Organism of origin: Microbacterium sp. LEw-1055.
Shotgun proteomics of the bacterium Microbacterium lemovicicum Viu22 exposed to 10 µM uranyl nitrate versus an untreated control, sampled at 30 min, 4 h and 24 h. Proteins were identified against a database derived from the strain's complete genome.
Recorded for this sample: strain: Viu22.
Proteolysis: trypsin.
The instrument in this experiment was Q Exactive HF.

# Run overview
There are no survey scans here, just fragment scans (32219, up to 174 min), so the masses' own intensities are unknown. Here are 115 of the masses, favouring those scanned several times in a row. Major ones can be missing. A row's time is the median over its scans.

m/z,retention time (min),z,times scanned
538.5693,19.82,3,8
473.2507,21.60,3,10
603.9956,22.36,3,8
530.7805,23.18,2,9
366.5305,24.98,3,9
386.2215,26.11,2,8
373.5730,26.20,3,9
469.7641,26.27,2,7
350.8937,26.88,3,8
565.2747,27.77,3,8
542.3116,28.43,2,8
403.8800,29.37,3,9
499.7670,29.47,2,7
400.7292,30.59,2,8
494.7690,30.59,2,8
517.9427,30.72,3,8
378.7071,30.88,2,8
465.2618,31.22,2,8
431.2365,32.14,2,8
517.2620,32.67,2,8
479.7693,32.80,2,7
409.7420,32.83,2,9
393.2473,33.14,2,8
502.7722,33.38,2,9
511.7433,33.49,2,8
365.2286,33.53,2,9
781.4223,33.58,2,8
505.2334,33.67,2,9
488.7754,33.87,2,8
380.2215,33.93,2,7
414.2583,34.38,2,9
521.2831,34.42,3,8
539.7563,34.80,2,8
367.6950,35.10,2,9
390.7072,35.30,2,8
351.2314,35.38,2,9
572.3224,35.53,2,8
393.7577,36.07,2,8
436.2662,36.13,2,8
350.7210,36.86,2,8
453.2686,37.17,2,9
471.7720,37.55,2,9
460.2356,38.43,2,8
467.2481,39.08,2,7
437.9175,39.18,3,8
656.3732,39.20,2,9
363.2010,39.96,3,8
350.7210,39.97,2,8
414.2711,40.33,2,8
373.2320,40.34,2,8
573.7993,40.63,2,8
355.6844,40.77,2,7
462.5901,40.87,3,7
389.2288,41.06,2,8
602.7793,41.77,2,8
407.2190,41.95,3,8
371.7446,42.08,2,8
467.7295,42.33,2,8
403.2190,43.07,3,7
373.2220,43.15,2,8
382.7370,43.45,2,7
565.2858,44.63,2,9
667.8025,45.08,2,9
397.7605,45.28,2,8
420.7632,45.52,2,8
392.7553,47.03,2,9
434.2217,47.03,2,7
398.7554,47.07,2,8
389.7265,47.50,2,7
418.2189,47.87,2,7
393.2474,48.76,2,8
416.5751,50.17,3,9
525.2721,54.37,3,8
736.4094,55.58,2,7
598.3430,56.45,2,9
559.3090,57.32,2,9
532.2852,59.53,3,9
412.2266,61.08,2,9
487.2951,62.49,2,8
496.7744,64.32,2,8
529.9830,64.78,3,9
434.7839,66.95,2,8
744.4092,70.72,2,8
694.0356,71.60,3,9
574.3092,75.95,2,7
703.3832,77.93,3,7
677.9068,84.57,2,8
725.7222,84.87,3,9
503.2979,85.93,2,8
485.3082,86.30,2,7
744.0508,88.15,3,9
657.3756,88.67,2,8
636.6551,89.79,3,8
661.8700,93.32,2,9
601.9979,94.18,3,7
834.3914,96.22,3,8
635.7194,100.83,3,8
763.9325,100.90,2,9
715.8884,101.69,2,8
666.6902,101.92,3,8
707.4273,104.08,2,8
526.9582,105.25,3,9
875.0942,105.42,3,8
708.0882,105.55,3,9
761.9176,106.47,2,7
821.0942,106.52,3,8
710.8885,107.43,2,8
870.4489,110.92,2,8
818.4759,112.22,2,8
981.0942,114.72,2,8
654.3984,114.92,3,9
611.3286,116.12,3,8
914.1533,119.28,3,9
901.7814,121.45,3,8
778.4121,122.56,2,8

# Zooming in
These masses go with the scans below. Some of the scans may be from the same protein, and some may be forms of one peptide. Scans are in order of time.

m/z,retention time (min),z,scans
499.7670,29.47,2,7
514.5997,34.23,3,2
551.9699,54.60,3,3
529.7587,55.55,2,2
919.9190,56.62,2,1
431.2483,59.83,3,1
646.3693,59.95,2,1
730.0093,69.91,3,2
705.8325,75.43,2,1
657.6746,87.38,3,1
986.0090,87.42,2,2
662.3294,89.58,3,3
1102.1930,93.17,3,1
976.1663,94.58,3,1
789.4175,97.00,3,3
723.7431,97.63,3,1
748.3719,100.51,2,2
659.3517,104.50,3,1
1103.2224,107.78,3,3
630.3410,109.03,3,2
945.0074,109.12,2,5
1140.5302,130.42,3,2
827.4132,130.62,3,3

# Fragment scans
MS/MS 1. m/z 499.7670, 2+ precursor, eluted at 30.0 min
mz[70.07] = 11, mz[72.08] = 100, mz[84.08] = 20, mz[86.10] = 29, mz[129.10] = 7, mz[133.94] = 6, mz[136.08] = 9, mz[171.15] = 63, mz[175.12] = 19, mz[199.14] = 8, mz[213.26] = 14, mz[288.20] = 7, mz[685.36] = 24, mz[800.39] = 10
Marked peaks: 70.07 (immonium P), 72.08 (immonium V), 86.10 (immonium L/I), 171.15 (a2), 175.12 (y1), 199.14 (b2), 288.20 (y2), 685.36 (y7), 800.39 (y8)
Proposed peptides:
- VVDGPGGEIR (prob. 0.90)
Protein: Peptide ABC transporter substrate-binding protein (MTE01_19260, A0A4Y3QLL3, Microbacterium testaceum)

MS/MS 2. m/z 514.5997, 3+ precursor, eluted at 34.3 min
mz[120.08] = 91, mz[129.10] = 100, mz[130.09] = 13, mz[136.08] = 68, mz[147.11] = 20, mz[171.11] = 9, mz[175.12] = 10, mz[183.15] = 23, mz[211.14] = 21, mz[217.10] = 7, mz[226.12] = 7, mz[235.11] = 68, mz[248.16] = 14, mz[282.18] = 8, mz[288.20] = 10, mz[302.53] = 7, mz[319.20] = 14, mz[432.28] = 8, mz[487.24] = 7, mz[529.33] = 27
Marked peaks: 120.08 (immonium F), 129.10 (y1-H2O), 130.09 (y1-NH3), 136.08 (immonium Y), 147.11 (y1), 183.15 (int. PL-CO), 211.14 (int. PL), 235.11 (a2), 248.16 (y2), 282.18 (int. PLA), 319.20 (y3), 432.28 (y4), 529.33 (y5)
Proposed peptides:
- DFDKSEKYPLATK (prob. 0.90)
Protein: Inosine-5'-monophosphate dehydrogenase (guaB, A0A147F0E8, Microbacterium testaceum)

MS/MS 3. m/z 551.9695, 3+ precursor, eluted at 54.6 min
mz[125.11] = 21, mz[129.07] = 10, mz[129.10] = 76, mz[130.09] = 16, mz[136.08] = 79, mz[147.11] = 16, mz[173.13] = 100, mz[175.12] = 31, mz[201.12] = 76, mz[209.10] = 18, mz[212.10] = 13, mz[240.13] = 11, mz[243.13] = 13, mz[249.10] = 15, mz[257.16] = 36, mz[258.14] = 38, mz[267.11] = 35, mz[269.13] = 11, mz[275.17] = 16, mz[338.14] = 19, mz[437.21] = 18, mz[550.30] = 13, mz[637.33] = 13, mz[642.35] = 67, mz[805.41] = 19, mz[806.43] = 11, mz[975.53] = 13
Marked peaks: 129.10 (y1-H2O), 130.09 (y1-NH3), 136.08 (immonium Y), 147.11 (y1), 173.13 (a2), 201.12 (b2), 209.10 (int. HA), 212.10 (int. PN), 249.10 (int. EH-H2O), 257.16 (y2-H2O), 258.14 (y2-NH3), 267.11 (int. EH), 269.13 (int. PNG), 275.17 (y2), 338.14 (int. EHA), 437.21 (int. VEHA), 642.35 (y6), 805.41 (y7), 975.53 (y9)
Proposed peptides:
- LSLVEHAVYPNGVQK (prob. 0.90)

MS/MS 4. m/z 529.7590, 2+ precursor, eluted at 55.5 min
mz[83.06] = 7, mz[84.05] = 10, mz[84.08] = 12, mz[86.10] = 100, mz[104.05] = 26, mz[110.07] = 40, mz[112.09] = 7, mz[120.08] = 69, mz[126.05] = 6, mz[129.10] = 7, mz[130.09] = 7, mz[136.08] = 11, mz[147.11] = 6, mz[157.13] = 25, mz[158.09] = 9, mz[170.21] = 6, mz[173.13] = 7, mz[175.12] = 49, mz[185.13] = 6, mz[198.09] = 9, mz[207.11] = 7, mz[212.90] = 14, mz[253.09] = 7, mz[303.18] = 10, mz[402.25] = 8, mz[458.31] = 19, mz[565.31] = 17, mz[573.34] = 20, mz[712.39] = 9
Marked peaks: 84.05 (immonium Q-NH3), 104.05 (immonium M), 112.09 (immonium R-NH3), 120.08 (immonium F), 136.08 (immonium Y), 158.09 (y1-NH3), 175.12 (y1), 198.09 (b2-H2O), 303.18 (y3), 402.25 (y4), 565.31 (y5), 712.39 (y6)
Proposed peptides:
- QSMFYVGAR (prob. 0.99)
Protein: Inosine-5'-monophosphate dehydrogenase (guaB, A0A147F0E8, Microbacterium testaceum)

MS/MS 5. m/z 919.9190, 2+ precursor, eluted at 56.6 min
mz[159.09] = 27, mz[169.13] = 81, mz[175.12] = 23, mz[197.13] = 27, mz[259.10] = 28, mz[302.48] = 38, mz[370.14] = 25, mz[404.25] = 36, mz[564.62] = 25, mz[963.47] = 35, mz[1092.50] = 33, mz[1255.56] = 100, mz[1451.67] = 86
Marked peaks: 169.13 (int. PV-CO), 175.12 (y1), 197.13 (int. PV), 259.10 (b4), 370.14 (b5-H2O), 963.47 (y8), 1092.50 (y9), 1255.56 (y10), 1451.67 (y12)
Proposed peptides:
- SGGGEPVYEFNQAAQER (prob. 0.90)

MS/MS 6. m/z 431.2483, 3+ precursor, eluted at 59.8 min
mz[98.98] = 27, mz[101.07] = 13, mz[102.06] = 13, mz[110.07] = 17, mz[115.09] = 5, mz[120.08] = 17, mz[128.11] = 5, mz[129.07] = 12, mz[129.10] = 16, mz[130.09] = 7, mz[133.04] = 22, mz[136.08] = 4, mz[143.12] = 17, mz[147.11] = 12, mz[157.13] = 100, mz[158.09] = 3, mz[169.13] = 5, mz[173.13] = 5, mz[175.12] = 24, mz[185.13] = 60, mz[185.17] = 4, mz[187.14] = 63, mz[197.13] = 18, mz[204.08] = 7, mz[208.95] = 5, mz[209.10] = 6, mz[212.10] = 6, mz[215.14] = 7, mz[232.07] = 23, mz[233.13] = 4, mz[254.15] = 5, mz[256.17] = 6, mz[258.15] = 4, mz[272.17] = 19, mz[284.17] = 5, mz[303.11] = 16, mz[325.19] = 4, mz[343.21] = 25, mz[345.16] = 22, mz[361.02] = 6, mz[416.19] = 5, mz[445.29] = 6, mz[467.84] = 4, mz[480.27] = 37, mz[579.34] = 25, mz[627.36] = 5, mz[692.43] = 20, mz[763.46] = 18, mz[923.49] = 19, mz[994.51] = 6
Marked peaks: 110.07 (immonium H), 133.04 (immonium C(cam)), 157.13 (a2), 158.09 (y1-NH3), 175.12 (y1), 185.13 (b2), 204.08 (int. AC(cam)-CO), 209.10 (int. HA), 232.07 (int. AC(cam)), 256.17 (int. ALA), 272.17 (y2), 303.11 (int. AC(cam)A), 343.21 (y3), 345.16 (int. LAC(cam)), 416.19 (int. ALAC(cam)), 480.27 (y4), 579.34 (y5), 692.43 (y6), 763.46 (y7), 923.49 (y8)
Proposed peptides:
- IALAC(cam)ALVHAPR (prob. 0.99)

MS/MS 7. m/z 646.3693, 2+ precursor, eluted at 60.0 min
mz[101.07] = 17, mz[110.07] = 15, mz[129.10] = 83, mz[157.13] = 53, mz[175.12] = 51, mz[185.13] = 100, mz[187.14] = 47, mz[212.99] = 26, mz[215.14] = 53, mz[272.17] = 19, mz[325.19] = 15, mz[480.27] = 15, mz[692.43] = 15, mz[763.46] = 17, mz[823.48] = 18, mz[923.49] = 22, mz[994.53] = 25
The same neutral mass as scan 6, in a different charge state and at about the same time. Shared peaks include scan 6's b2, y1, y2, y4, y6, y7 and y8.
Marked peaks: 110.07 (immonium H), 157.13 (a2), 175.12 (y1), 185.13 (b2), 272.17 (y2), 480.27 (y4), 692.43 (y6), 763.46 (y7), 923.49 (y8), 994.53 (y9)
Proposed peptides:
- IALAC(cam)ALVHAPR (prob. 0.99)

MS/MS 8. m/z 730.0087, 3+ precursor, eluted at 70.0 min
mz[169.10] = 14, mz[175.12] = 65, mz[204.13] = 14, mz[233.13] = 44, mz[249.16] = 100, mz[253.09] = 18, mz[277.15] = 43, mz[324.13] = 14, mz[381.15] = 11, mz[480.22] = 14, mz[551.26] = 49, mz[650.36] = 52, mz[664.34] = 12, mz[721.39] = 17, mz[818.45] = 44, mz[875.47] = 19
Marked peaks: 169.10 (int. PA), 175.12 (y1), 253.09 (b2), 324.13 (b3), 381.15 (b4), 480.22 (b5), 551.26 (b6), 650.36 (y6), 664.34 (b7), 721.39 (y7), 818.45 (y8), 875.47 (y9)
Proposed peptides:
- DHAGVALTEGSDC(cam)GPAGTGFLR (prob. 0.99)

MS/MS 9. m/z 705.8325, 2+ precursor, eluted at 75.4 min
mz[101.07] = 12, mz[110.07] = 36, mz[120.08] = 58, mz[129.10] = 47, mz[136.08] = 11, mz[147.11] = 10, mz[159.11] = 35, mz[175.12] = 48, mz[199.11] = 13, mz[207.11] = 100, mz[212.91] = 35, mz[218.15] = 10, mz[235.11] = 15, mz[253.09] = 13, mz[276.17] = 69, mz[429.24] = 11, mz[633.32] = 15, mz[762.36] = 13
Marked peaks: 101.07 (immonium Q), 120.08 (immonium F), 175.12 (y1), 207.11 (a2), 235.11 (b2), 276.17 (y2), 633.32 (y5), 762.36 (y6)
Proposed peptides:
- SFGDQLEELDTR selected as M+1 (prob. 0.90)

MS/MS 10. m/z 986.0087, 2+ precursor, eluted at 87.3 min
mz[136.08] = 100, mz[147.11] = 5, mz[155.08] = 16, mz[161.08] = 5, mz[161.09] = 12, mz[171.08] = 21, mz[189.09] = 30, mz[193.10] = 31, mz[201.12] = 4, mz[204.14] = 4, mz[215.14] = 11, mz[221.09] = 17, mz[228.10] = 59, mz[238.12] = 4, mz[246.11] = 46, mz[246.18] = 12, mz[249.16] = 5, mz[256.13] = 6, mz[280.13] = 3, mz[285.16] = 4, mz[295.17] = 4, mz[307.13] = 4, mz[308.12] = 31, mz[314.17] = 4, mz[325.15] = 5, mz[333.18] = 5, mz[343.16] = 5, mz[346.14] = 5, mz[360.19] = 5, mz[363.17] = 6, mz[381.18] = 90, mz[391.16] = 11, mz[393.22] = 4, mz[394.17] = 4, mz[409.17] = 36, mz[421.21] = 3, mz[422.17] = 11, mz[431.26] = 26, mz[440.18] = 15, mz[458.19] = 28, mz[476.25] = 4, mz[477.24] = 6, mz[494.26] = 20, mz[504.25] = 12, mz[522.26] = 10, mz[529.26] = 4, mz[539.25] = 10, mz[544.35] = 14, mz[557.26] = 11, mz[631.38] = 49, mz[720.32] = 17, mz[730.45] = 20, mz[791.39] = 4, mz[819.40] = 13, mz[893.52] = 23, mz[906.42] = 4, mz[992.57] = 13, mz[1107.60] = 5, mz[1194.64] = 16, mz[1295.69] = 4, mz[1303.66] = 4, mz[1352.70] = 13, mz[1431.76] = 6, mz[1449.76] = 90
Marked peaks: 136.08 (immonium Y), 147.11 (y1), 155.08 (int. PG), 161.09 (a2), 171.08 (b2-H2O), 189.09 (b2), 193.10 (int. GY-CO), 201.12 (int. SL), 221.09 (int. GY), 228.10 (b3-H2O), 238.12 (int. PGT-H2O), 246.11 (b3), 246.18 (y2), 256.13 (int. PGT), 285.16 (int. GQV), 308.12 (int. SGY), 343.16 (int. PGTS), 381.18 (a4), 391.16 (b4-H2O), 409.17 (b4), 421.21 (int. SGYL), 431.26 (y4), 458.19 (int. PGTSD), 477.24 (int. DVYV), 494.26 (a5), 504.25 (b5-H2O), 522.26 (b5), 544.35 (y5), 557.26 (int. PGTSDV), 631.38 (y6), 730.45 (y7), 893.52 (y8), 992.57 (y9), 1107.60 (y10), 1194.64 (y11), 1295.69 (y12), 1352.70 (y13), 1431.76 (y14-H2O), 1449.76 (y14)
Proposed peptides:
- TSGYLPGTSDVYVSLGQVK (prob. 0.99)

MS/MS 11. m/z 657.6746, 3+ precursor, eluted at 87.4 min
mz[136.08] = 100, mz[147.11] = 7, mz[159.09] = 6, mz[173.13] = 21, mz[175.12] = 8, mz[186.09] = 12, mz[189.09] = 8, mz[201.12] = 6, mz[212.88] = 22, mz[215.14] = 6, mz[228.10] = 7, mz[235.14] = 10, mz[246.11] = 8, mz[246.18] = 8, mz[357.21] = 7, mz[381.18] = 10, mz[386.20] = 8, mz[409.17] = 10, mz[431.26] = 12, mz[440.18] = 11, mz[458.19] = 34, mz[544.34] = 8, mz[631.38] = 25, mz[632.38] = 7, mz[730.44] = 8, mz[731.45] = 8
Same neutral mass as scan 10, at another charge and at about the same time. The peaks in common include that scan's b3, b4, y1, y2, y4, y5, y6 and y7.
Marked peaks: 136.08 (immonium Y), 147.11 (y1), 173.13 (int. SL-CO), 186.09 (int. GQ), 189.09 (b2), 201.12 (int. SL), 228.10 (b3-H2O), 246.11 (b3), 246.18 (y2), 357.21 (y3-NH3), 381.18 (a4), 386.20 (int. SLGQ), 409.17 (b4), 431.26 (y4), 458.19 (int. PGTSD), 544.34 (y5), 631.38 (y6), 730.44 (y7)
Proposed peptides:
- TSGYLPGTSDVYVSLGQVK (prob. 0.99)

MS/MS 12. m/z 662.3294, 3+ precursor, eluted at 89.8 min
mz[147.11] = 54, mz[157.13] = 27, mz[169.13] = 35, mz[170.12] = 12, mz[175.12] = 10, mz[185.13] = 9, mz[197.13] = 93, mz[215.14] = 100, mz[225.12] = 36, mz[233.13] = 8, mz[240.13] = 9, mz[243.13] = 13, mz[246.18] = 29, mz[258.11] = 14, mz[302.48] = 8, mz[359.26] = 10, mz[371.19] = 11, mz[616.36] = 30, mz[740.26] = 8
Marked peaks: none made
Proposed peptides: unknown

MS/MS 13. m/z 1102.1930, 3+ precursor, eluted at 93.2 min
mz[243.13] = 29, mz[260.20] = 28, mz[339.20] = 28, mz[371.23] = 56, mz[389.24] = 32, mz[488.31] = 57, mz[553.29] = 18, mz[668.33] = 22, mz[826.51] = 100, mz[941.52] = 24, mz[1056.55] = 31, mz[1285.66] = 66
Marked peaks: 243.13 (b2), 260.20 (y2), 339.20 (int. PQI), 371.23 (y3-H2O), 389.24 (y3), 488.31 (y4), 553.29 (int. PVLNE), 668.33 (int. PVLNED), 826.51 (y7), 941.52 (y8), 1056.55 (y9), 1285.66 (y11)
Proposed peptides:
- IEEDGTPVLNEDYASSAEVTQDDPQIVEIK (prob. 0.90)

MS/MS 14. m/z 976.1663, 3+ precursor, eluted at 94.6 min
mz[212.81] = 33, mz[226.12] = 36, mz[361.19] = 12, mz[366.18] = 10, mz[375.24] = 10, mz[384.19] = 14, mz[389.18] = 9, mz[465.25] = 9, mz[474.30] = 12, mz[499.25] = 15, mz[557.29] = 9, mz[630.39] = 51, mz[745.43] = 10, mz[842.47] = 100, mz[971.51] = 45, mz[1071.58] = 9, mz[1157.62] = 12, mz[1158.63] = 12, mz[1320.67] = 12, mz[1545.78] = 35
Marked peaks: 226.12 (int. PAG), 375.24 (y3), 384.19 (int. TPAN), 389.18 (int. PAGY), 474.30 (y4), 499.25 (b5), 630.39 (y6), 745.43 (y7), 842.47 (y8), 971.51 (y9), 1157.62 (y11), 1320.67 (y12), 1545.78 (y15)
Proposed peptides:
- AALNEITPANTVGEPAGYSVEPDGVVSLR (prob. 0.90)

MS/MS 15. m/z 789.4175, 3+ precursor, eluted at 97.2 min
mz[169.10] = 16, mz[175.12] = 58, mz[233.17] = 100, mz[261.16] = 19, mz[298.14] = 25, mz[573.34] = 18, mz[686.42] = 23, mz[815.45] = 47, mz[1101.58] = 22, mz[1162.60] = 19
Marked peaks: 175.12 (y1), 233.17 (a2), 261.16 (b2), 298.14 (int. PEA), 573.34 (y5), 686.42 (y6), 815.45 (y7), 1101.58 (y10)
Proposed peptides:
- LFPEATEHAAVVNTAELVEAVR (prob. 0.90)

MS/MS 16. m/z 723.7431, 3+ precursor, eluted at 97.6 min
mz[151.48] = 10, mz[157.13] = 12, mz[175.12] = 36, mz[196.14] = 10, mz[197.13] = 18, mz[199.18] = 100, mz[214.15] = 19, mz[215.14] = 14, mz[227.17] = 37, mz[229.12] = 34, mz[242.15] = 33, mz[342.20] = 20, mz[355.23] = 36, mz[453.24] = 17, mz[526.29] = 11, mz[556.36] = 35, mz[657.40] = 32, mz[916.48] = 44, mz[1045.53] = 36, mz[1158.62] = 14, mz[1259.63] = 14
Marked peaks: 175.12 (y1), 199.18 (a2), 214.15 (int. IQ-CO), 227.17 (b2), 229.12 (int. ID), 242.15 (int. IQ), 342.20 (int. LID), 355.23 (b3), 556.36 (y5), 657.40 (y6), 916.48 (y9), 1045.53 (y10), 1158.62 (y11)
Proposed peptides:
- IIQLIDLTTLEGSDTPGKVR (prob. 0.90)

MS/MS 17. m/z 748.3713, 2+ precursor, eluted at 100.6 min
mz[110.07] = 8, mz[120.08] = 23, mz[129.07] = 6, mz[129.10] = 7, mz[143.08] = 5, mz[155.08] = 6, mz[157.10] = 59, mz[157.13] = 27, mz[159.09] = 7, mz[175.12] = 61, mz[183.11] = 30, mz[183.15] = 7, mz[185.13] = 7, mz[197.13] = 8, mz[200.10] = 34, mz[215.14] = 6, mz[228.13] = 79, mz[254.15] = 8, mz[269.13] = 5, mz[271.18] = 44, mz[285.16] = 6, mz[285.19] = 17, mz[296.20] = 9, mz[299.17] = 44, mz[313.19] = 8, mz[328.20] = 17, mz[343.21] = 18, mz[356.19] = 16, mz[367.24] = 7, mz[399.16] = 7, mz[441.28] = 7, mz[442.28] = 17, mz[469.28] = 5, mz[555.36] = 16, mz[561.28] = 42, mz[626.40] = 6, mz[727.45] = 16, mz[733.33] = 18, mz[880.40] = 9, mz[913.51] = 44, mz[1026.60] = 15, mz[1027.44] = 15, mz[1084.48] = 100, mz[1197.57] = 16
Marked peaks: 120.08 (immonium F), 129.07 (int. GA), 129.10 (a2), 143.08 (int. AA), 157.10 (b2), 157.13 (int. AI-CO), 159.09 (immonium W), 175.12 (y1), 185.13 (int. AI), 200.10 (int. GAA), 228.13 (b3), 271.18 (a4), 299.17 (b4), 313.19 (int. GAAI), 441.28 (a6), 469.28 (b6), 561.28 (y4), 733.33 (y6), 880.40 (y7), 1084.48 (y9), 1197.57 (y10)
Proposed peptides:
- VGAAIGFFGDAWER (prob. 0.99)
Protein: Inosine-5'-monophosphate dehydrogenase (guaB, A0A147F0E8, Microbacterium testaceum) (or a close relative)

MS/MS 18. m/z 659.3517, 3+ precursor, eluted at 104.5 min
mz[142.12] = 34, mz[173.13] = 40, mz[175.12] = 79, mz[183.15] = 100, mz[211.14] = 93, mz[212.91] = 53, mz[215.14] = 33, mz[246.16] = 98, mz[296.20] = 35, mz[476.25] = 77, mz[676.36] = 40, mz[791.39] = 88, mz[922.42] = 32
Marked peaks: 175.12 (y1), 183.15 (int. PL-CO), 211.14 (int. PL), 215.14 (b2), 246.16 (y2), 296.20 (b3-H2O), 476.25 (y4), 676.36 (y6), 791.39 (y7), 922.42 (y8)
Proposed peptides:
- ITVATPLLSSAMDTVTEAR (prob. 0.90)
Protein: Inosine-5'-monophosphate dehydrogenase (guaB, A0A147F0E8, Microbacterium testaceum)

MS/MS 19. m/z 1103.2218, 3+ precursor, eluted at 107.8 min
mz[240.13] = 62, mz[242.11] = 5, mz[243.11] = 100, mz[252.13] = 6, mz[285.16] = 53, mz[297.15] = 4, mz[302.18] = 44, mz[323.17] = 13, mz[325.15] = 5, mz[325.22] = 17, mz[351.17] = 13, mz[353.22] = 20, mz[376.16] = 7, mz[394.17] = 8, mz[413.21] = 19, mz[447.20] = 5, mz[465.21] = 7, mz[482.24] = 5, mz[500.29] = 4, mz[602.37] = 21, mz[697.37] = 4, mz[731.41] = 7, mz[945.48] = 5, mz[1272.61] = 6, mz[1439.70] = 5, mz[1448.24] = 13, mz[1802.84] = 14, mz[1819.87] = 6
Marked peaks: 240.13 (int. PAA), 285.16 (b3), 297.15 (int. QPA), 353.22 (int. PAAI), 413.21 (b4), 500.29 (int. PAAIF), 602.37 (y5), 731.41 (y6), 1802.84 (y16-NH3), 1819.87 (y16)
Proposed peptides:
- AVNQPAAIFQSFTIPESFAHFSGEEGTLRR (prob. 0.60)

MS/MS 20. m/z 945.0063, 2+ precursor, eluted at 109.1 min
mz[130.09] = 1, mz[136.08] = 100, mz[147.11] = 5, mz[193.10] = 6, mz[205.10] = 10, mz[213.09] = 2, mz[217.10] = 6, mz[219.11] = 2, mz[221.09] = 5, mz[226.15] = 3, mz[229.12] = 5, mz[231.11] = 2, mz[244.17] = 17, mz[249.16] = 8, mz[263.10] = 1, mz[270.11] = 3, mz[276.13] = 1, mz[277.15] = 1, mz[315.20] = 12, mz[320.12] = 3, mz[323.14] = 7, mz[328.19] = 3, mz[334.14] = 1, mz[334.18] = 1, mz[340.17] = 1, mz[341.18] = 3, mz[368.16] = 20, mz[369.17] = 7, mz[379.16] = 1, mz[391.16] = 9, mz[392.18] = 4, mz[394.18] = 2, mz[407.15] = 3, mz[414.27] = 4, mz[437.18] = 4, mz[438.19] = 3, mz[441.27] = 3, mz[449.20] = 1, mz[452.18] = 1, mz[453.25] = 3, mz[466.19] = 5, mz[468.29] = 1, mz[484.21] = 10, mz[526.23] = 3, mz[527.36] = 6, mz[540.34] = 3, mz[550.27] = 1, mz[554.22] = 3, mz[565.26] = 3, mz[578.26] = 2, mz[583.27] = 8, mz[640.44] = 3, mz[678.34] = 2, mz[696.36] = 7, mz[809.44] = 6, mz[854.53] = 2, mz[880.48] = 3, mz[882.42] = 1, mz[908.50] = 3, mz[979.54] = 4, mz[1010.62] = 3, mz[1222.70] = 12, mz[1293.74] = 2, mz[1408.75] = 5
Marked peaks: 130.09 (y1-NH3), 136.08 (immonium Y), 147.11 (y1), 193.10 (int. GY-CO), 205.10 (b2), 213.09 (int. PD), 221.09 (int. GY), 226.15 (y2-H2O), 229.12 (int. ID), 244.17 (y2), 249.16 (int. YI-CO), 270.11 (int. PDG), 277.15 (int. YI), 315.20 (y3), 328.19 (int. DVI), 334.18 (int. GYI), 340.17 (a3), 368.16 (b3), 369.17 (int. PDGV), 392.18 (int. YID), 414.27 (y4), 441.27 (int. DVIL), 449.20 (int. GYID), 468.29 (y9-H2O^2), 484.21 (int. PDGVD), 527.36 (y5), 578.26 (b5-H2O), 583.27 (int. PDGVDV), 640.44 (y6), 854.53 (y8), 1010.62 (y10), 1222.70 (y12), 1293.74 (y13)
Proposed peptides:
- FGYIDAPDGVDVILVAPK (prob. 0.99)

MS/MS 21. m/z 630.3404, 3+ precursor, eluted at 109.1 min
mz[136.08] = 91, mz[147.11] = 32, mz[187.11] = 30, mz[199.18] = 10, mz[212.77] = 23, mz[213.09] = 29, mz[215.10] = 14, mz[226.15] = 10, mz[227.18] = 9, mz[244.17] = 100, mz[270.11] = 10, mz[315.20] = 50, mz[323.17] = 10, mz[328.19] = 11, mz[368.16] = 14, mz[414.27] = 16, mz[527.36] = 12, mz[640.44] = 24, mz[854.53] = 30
Same neutral mass as scan 20, in a different charge state and at about the same time. The peaks in common include that scan's b3, y1, y2, y3, y4, y5, y6 and y8.
Marked peaks: 136.08 (immonium Y), 147.11 (y1), 187.11 (int. VD-CO), 199.18 (int. IL-CO), 213.09 (int. PD), 215.10 (int. VD), 226.15 (y2-H2O), 227.18 (int. IL), 244.17 (y2), 270.11 (int. PDG), 315.20 (y3), 328.19 (int. DVI), 368.16 (b3), 414.27 (y4), 527.36 (y5), 640.44 (y6), 854.53 (y8)
Proposed peptides:
- FGYIDAPDGVDVILVAPK (prob. 0.90)

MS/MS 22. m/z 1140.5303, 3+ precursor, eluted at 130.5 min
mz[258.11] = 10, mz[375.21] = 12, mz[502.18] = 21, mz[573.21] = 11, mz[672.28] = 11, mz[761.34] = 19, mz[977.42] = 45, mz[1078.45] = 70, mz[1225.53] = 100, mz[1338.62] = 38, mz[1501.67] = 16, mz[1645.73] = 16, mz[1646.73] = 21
Marked peaks: 258.11 (int. EQ), 502.18 (int. DEEQ), 672.28 (b7), 761.34 (y6), 977.42 (y8), 1078.45 (y9), 1225.53 (y10), 1338.62 (y11), 1501.67 (y12), 1645.73 (y14), 1646.73 (y14 isotope)
Proposed peptides:
- VADEDAAITLANDTGFGLGSYIFTTDEEQAER (prob. 0.90)

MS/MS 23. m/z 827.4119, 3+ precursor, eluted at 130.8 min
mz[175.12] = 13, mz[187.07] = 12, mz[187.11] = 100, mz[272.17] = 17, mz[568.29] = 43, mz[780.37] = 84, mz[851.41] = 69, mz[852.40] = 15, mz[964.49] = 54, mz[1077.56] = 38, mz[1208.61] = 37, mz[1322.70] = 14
Marked peaks: 175.12 (y1), 187.07 (int. AD), 187.11 (b2), 568.29 (y4), 780.37 (y6), 851.41 (y7), 964.49 (y8), 1077.56 (y9), 1208.61 (y10)
Proposed peptides:
- SVADATEWADLIMILAPDQHQR (prob. 0.90)

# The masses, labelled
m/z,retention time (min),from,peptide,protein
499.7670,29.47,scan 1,VVDGPGGEIR,Peptide ABC transporter substrate-binding protein (A0A4Y3QLL3)
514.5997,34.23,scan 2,DFDKSEKYPLATK,guaB
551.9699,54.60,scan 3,LSLVEHAVYPNGVQK,-
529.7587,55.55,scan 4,QSMFYVGAR,guaB
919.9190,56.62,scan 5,SGGGEPVYEFNQAAQER,-
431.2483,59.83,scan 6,IALAC(cam)ALVHAPR,-
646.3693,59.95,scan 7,IALAC(cam)ALVHAPR,-
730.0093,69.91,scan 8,DHAGVALTEGSDC(cam)GPAGTGFLR,-
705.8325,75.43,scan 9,SFGDQLEELDTR selected as M+1,-
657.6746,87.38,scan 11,TSGYLPGTSDVYVSLGQVK,-
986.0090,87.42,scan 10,TSGYLPGTSDVYVSLGQVK,-
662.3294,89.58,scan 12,not assigned,-
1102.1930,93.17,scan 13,IEEDGTPVLNEDYASSAEVTQDDPQIVEIK,-
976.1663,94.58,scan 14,AALNEITPANTVGEPAGYSVEPDGVVSLR,-
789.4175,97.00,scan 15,LFPEATEHAAVVNTAELVEAVR,-
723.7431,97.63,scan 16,IIQLIDLTTLEGSDTPGKVR,-
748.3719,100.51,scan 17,VGAAIGFFGDAWER,guaB (or a close relative)
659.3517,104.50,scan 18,ITVATPLLSSAMDTVTEAR,guaB
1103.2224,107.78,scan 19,AVNQPAAIFQSFTIPESFAHFSGEEGTLRR (uncertain),-
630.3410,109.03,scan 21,FGYIDAPDGVDVILVAPK,-
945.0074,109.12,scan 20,FGYIDAPDGVDVILVAPK,-
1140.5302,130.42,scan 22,VADEDAAITLANDTGFGLGSYIFTTDEEQAER,-
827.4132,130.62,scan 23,SVADATEWADLIMILAPDQHQR,-

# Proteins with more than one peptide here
- Scans 2, 4, 17 and 18: 4 peptides of Inosine-5'-monophosphate dehydrogenase (guaB, A0A147F0E8, Microbacterium testaceum). These scans cover residues 41-59, 205-217, 225-238 and 454-462 of its 500 residues. 1 of the peptides could also come from a close relative.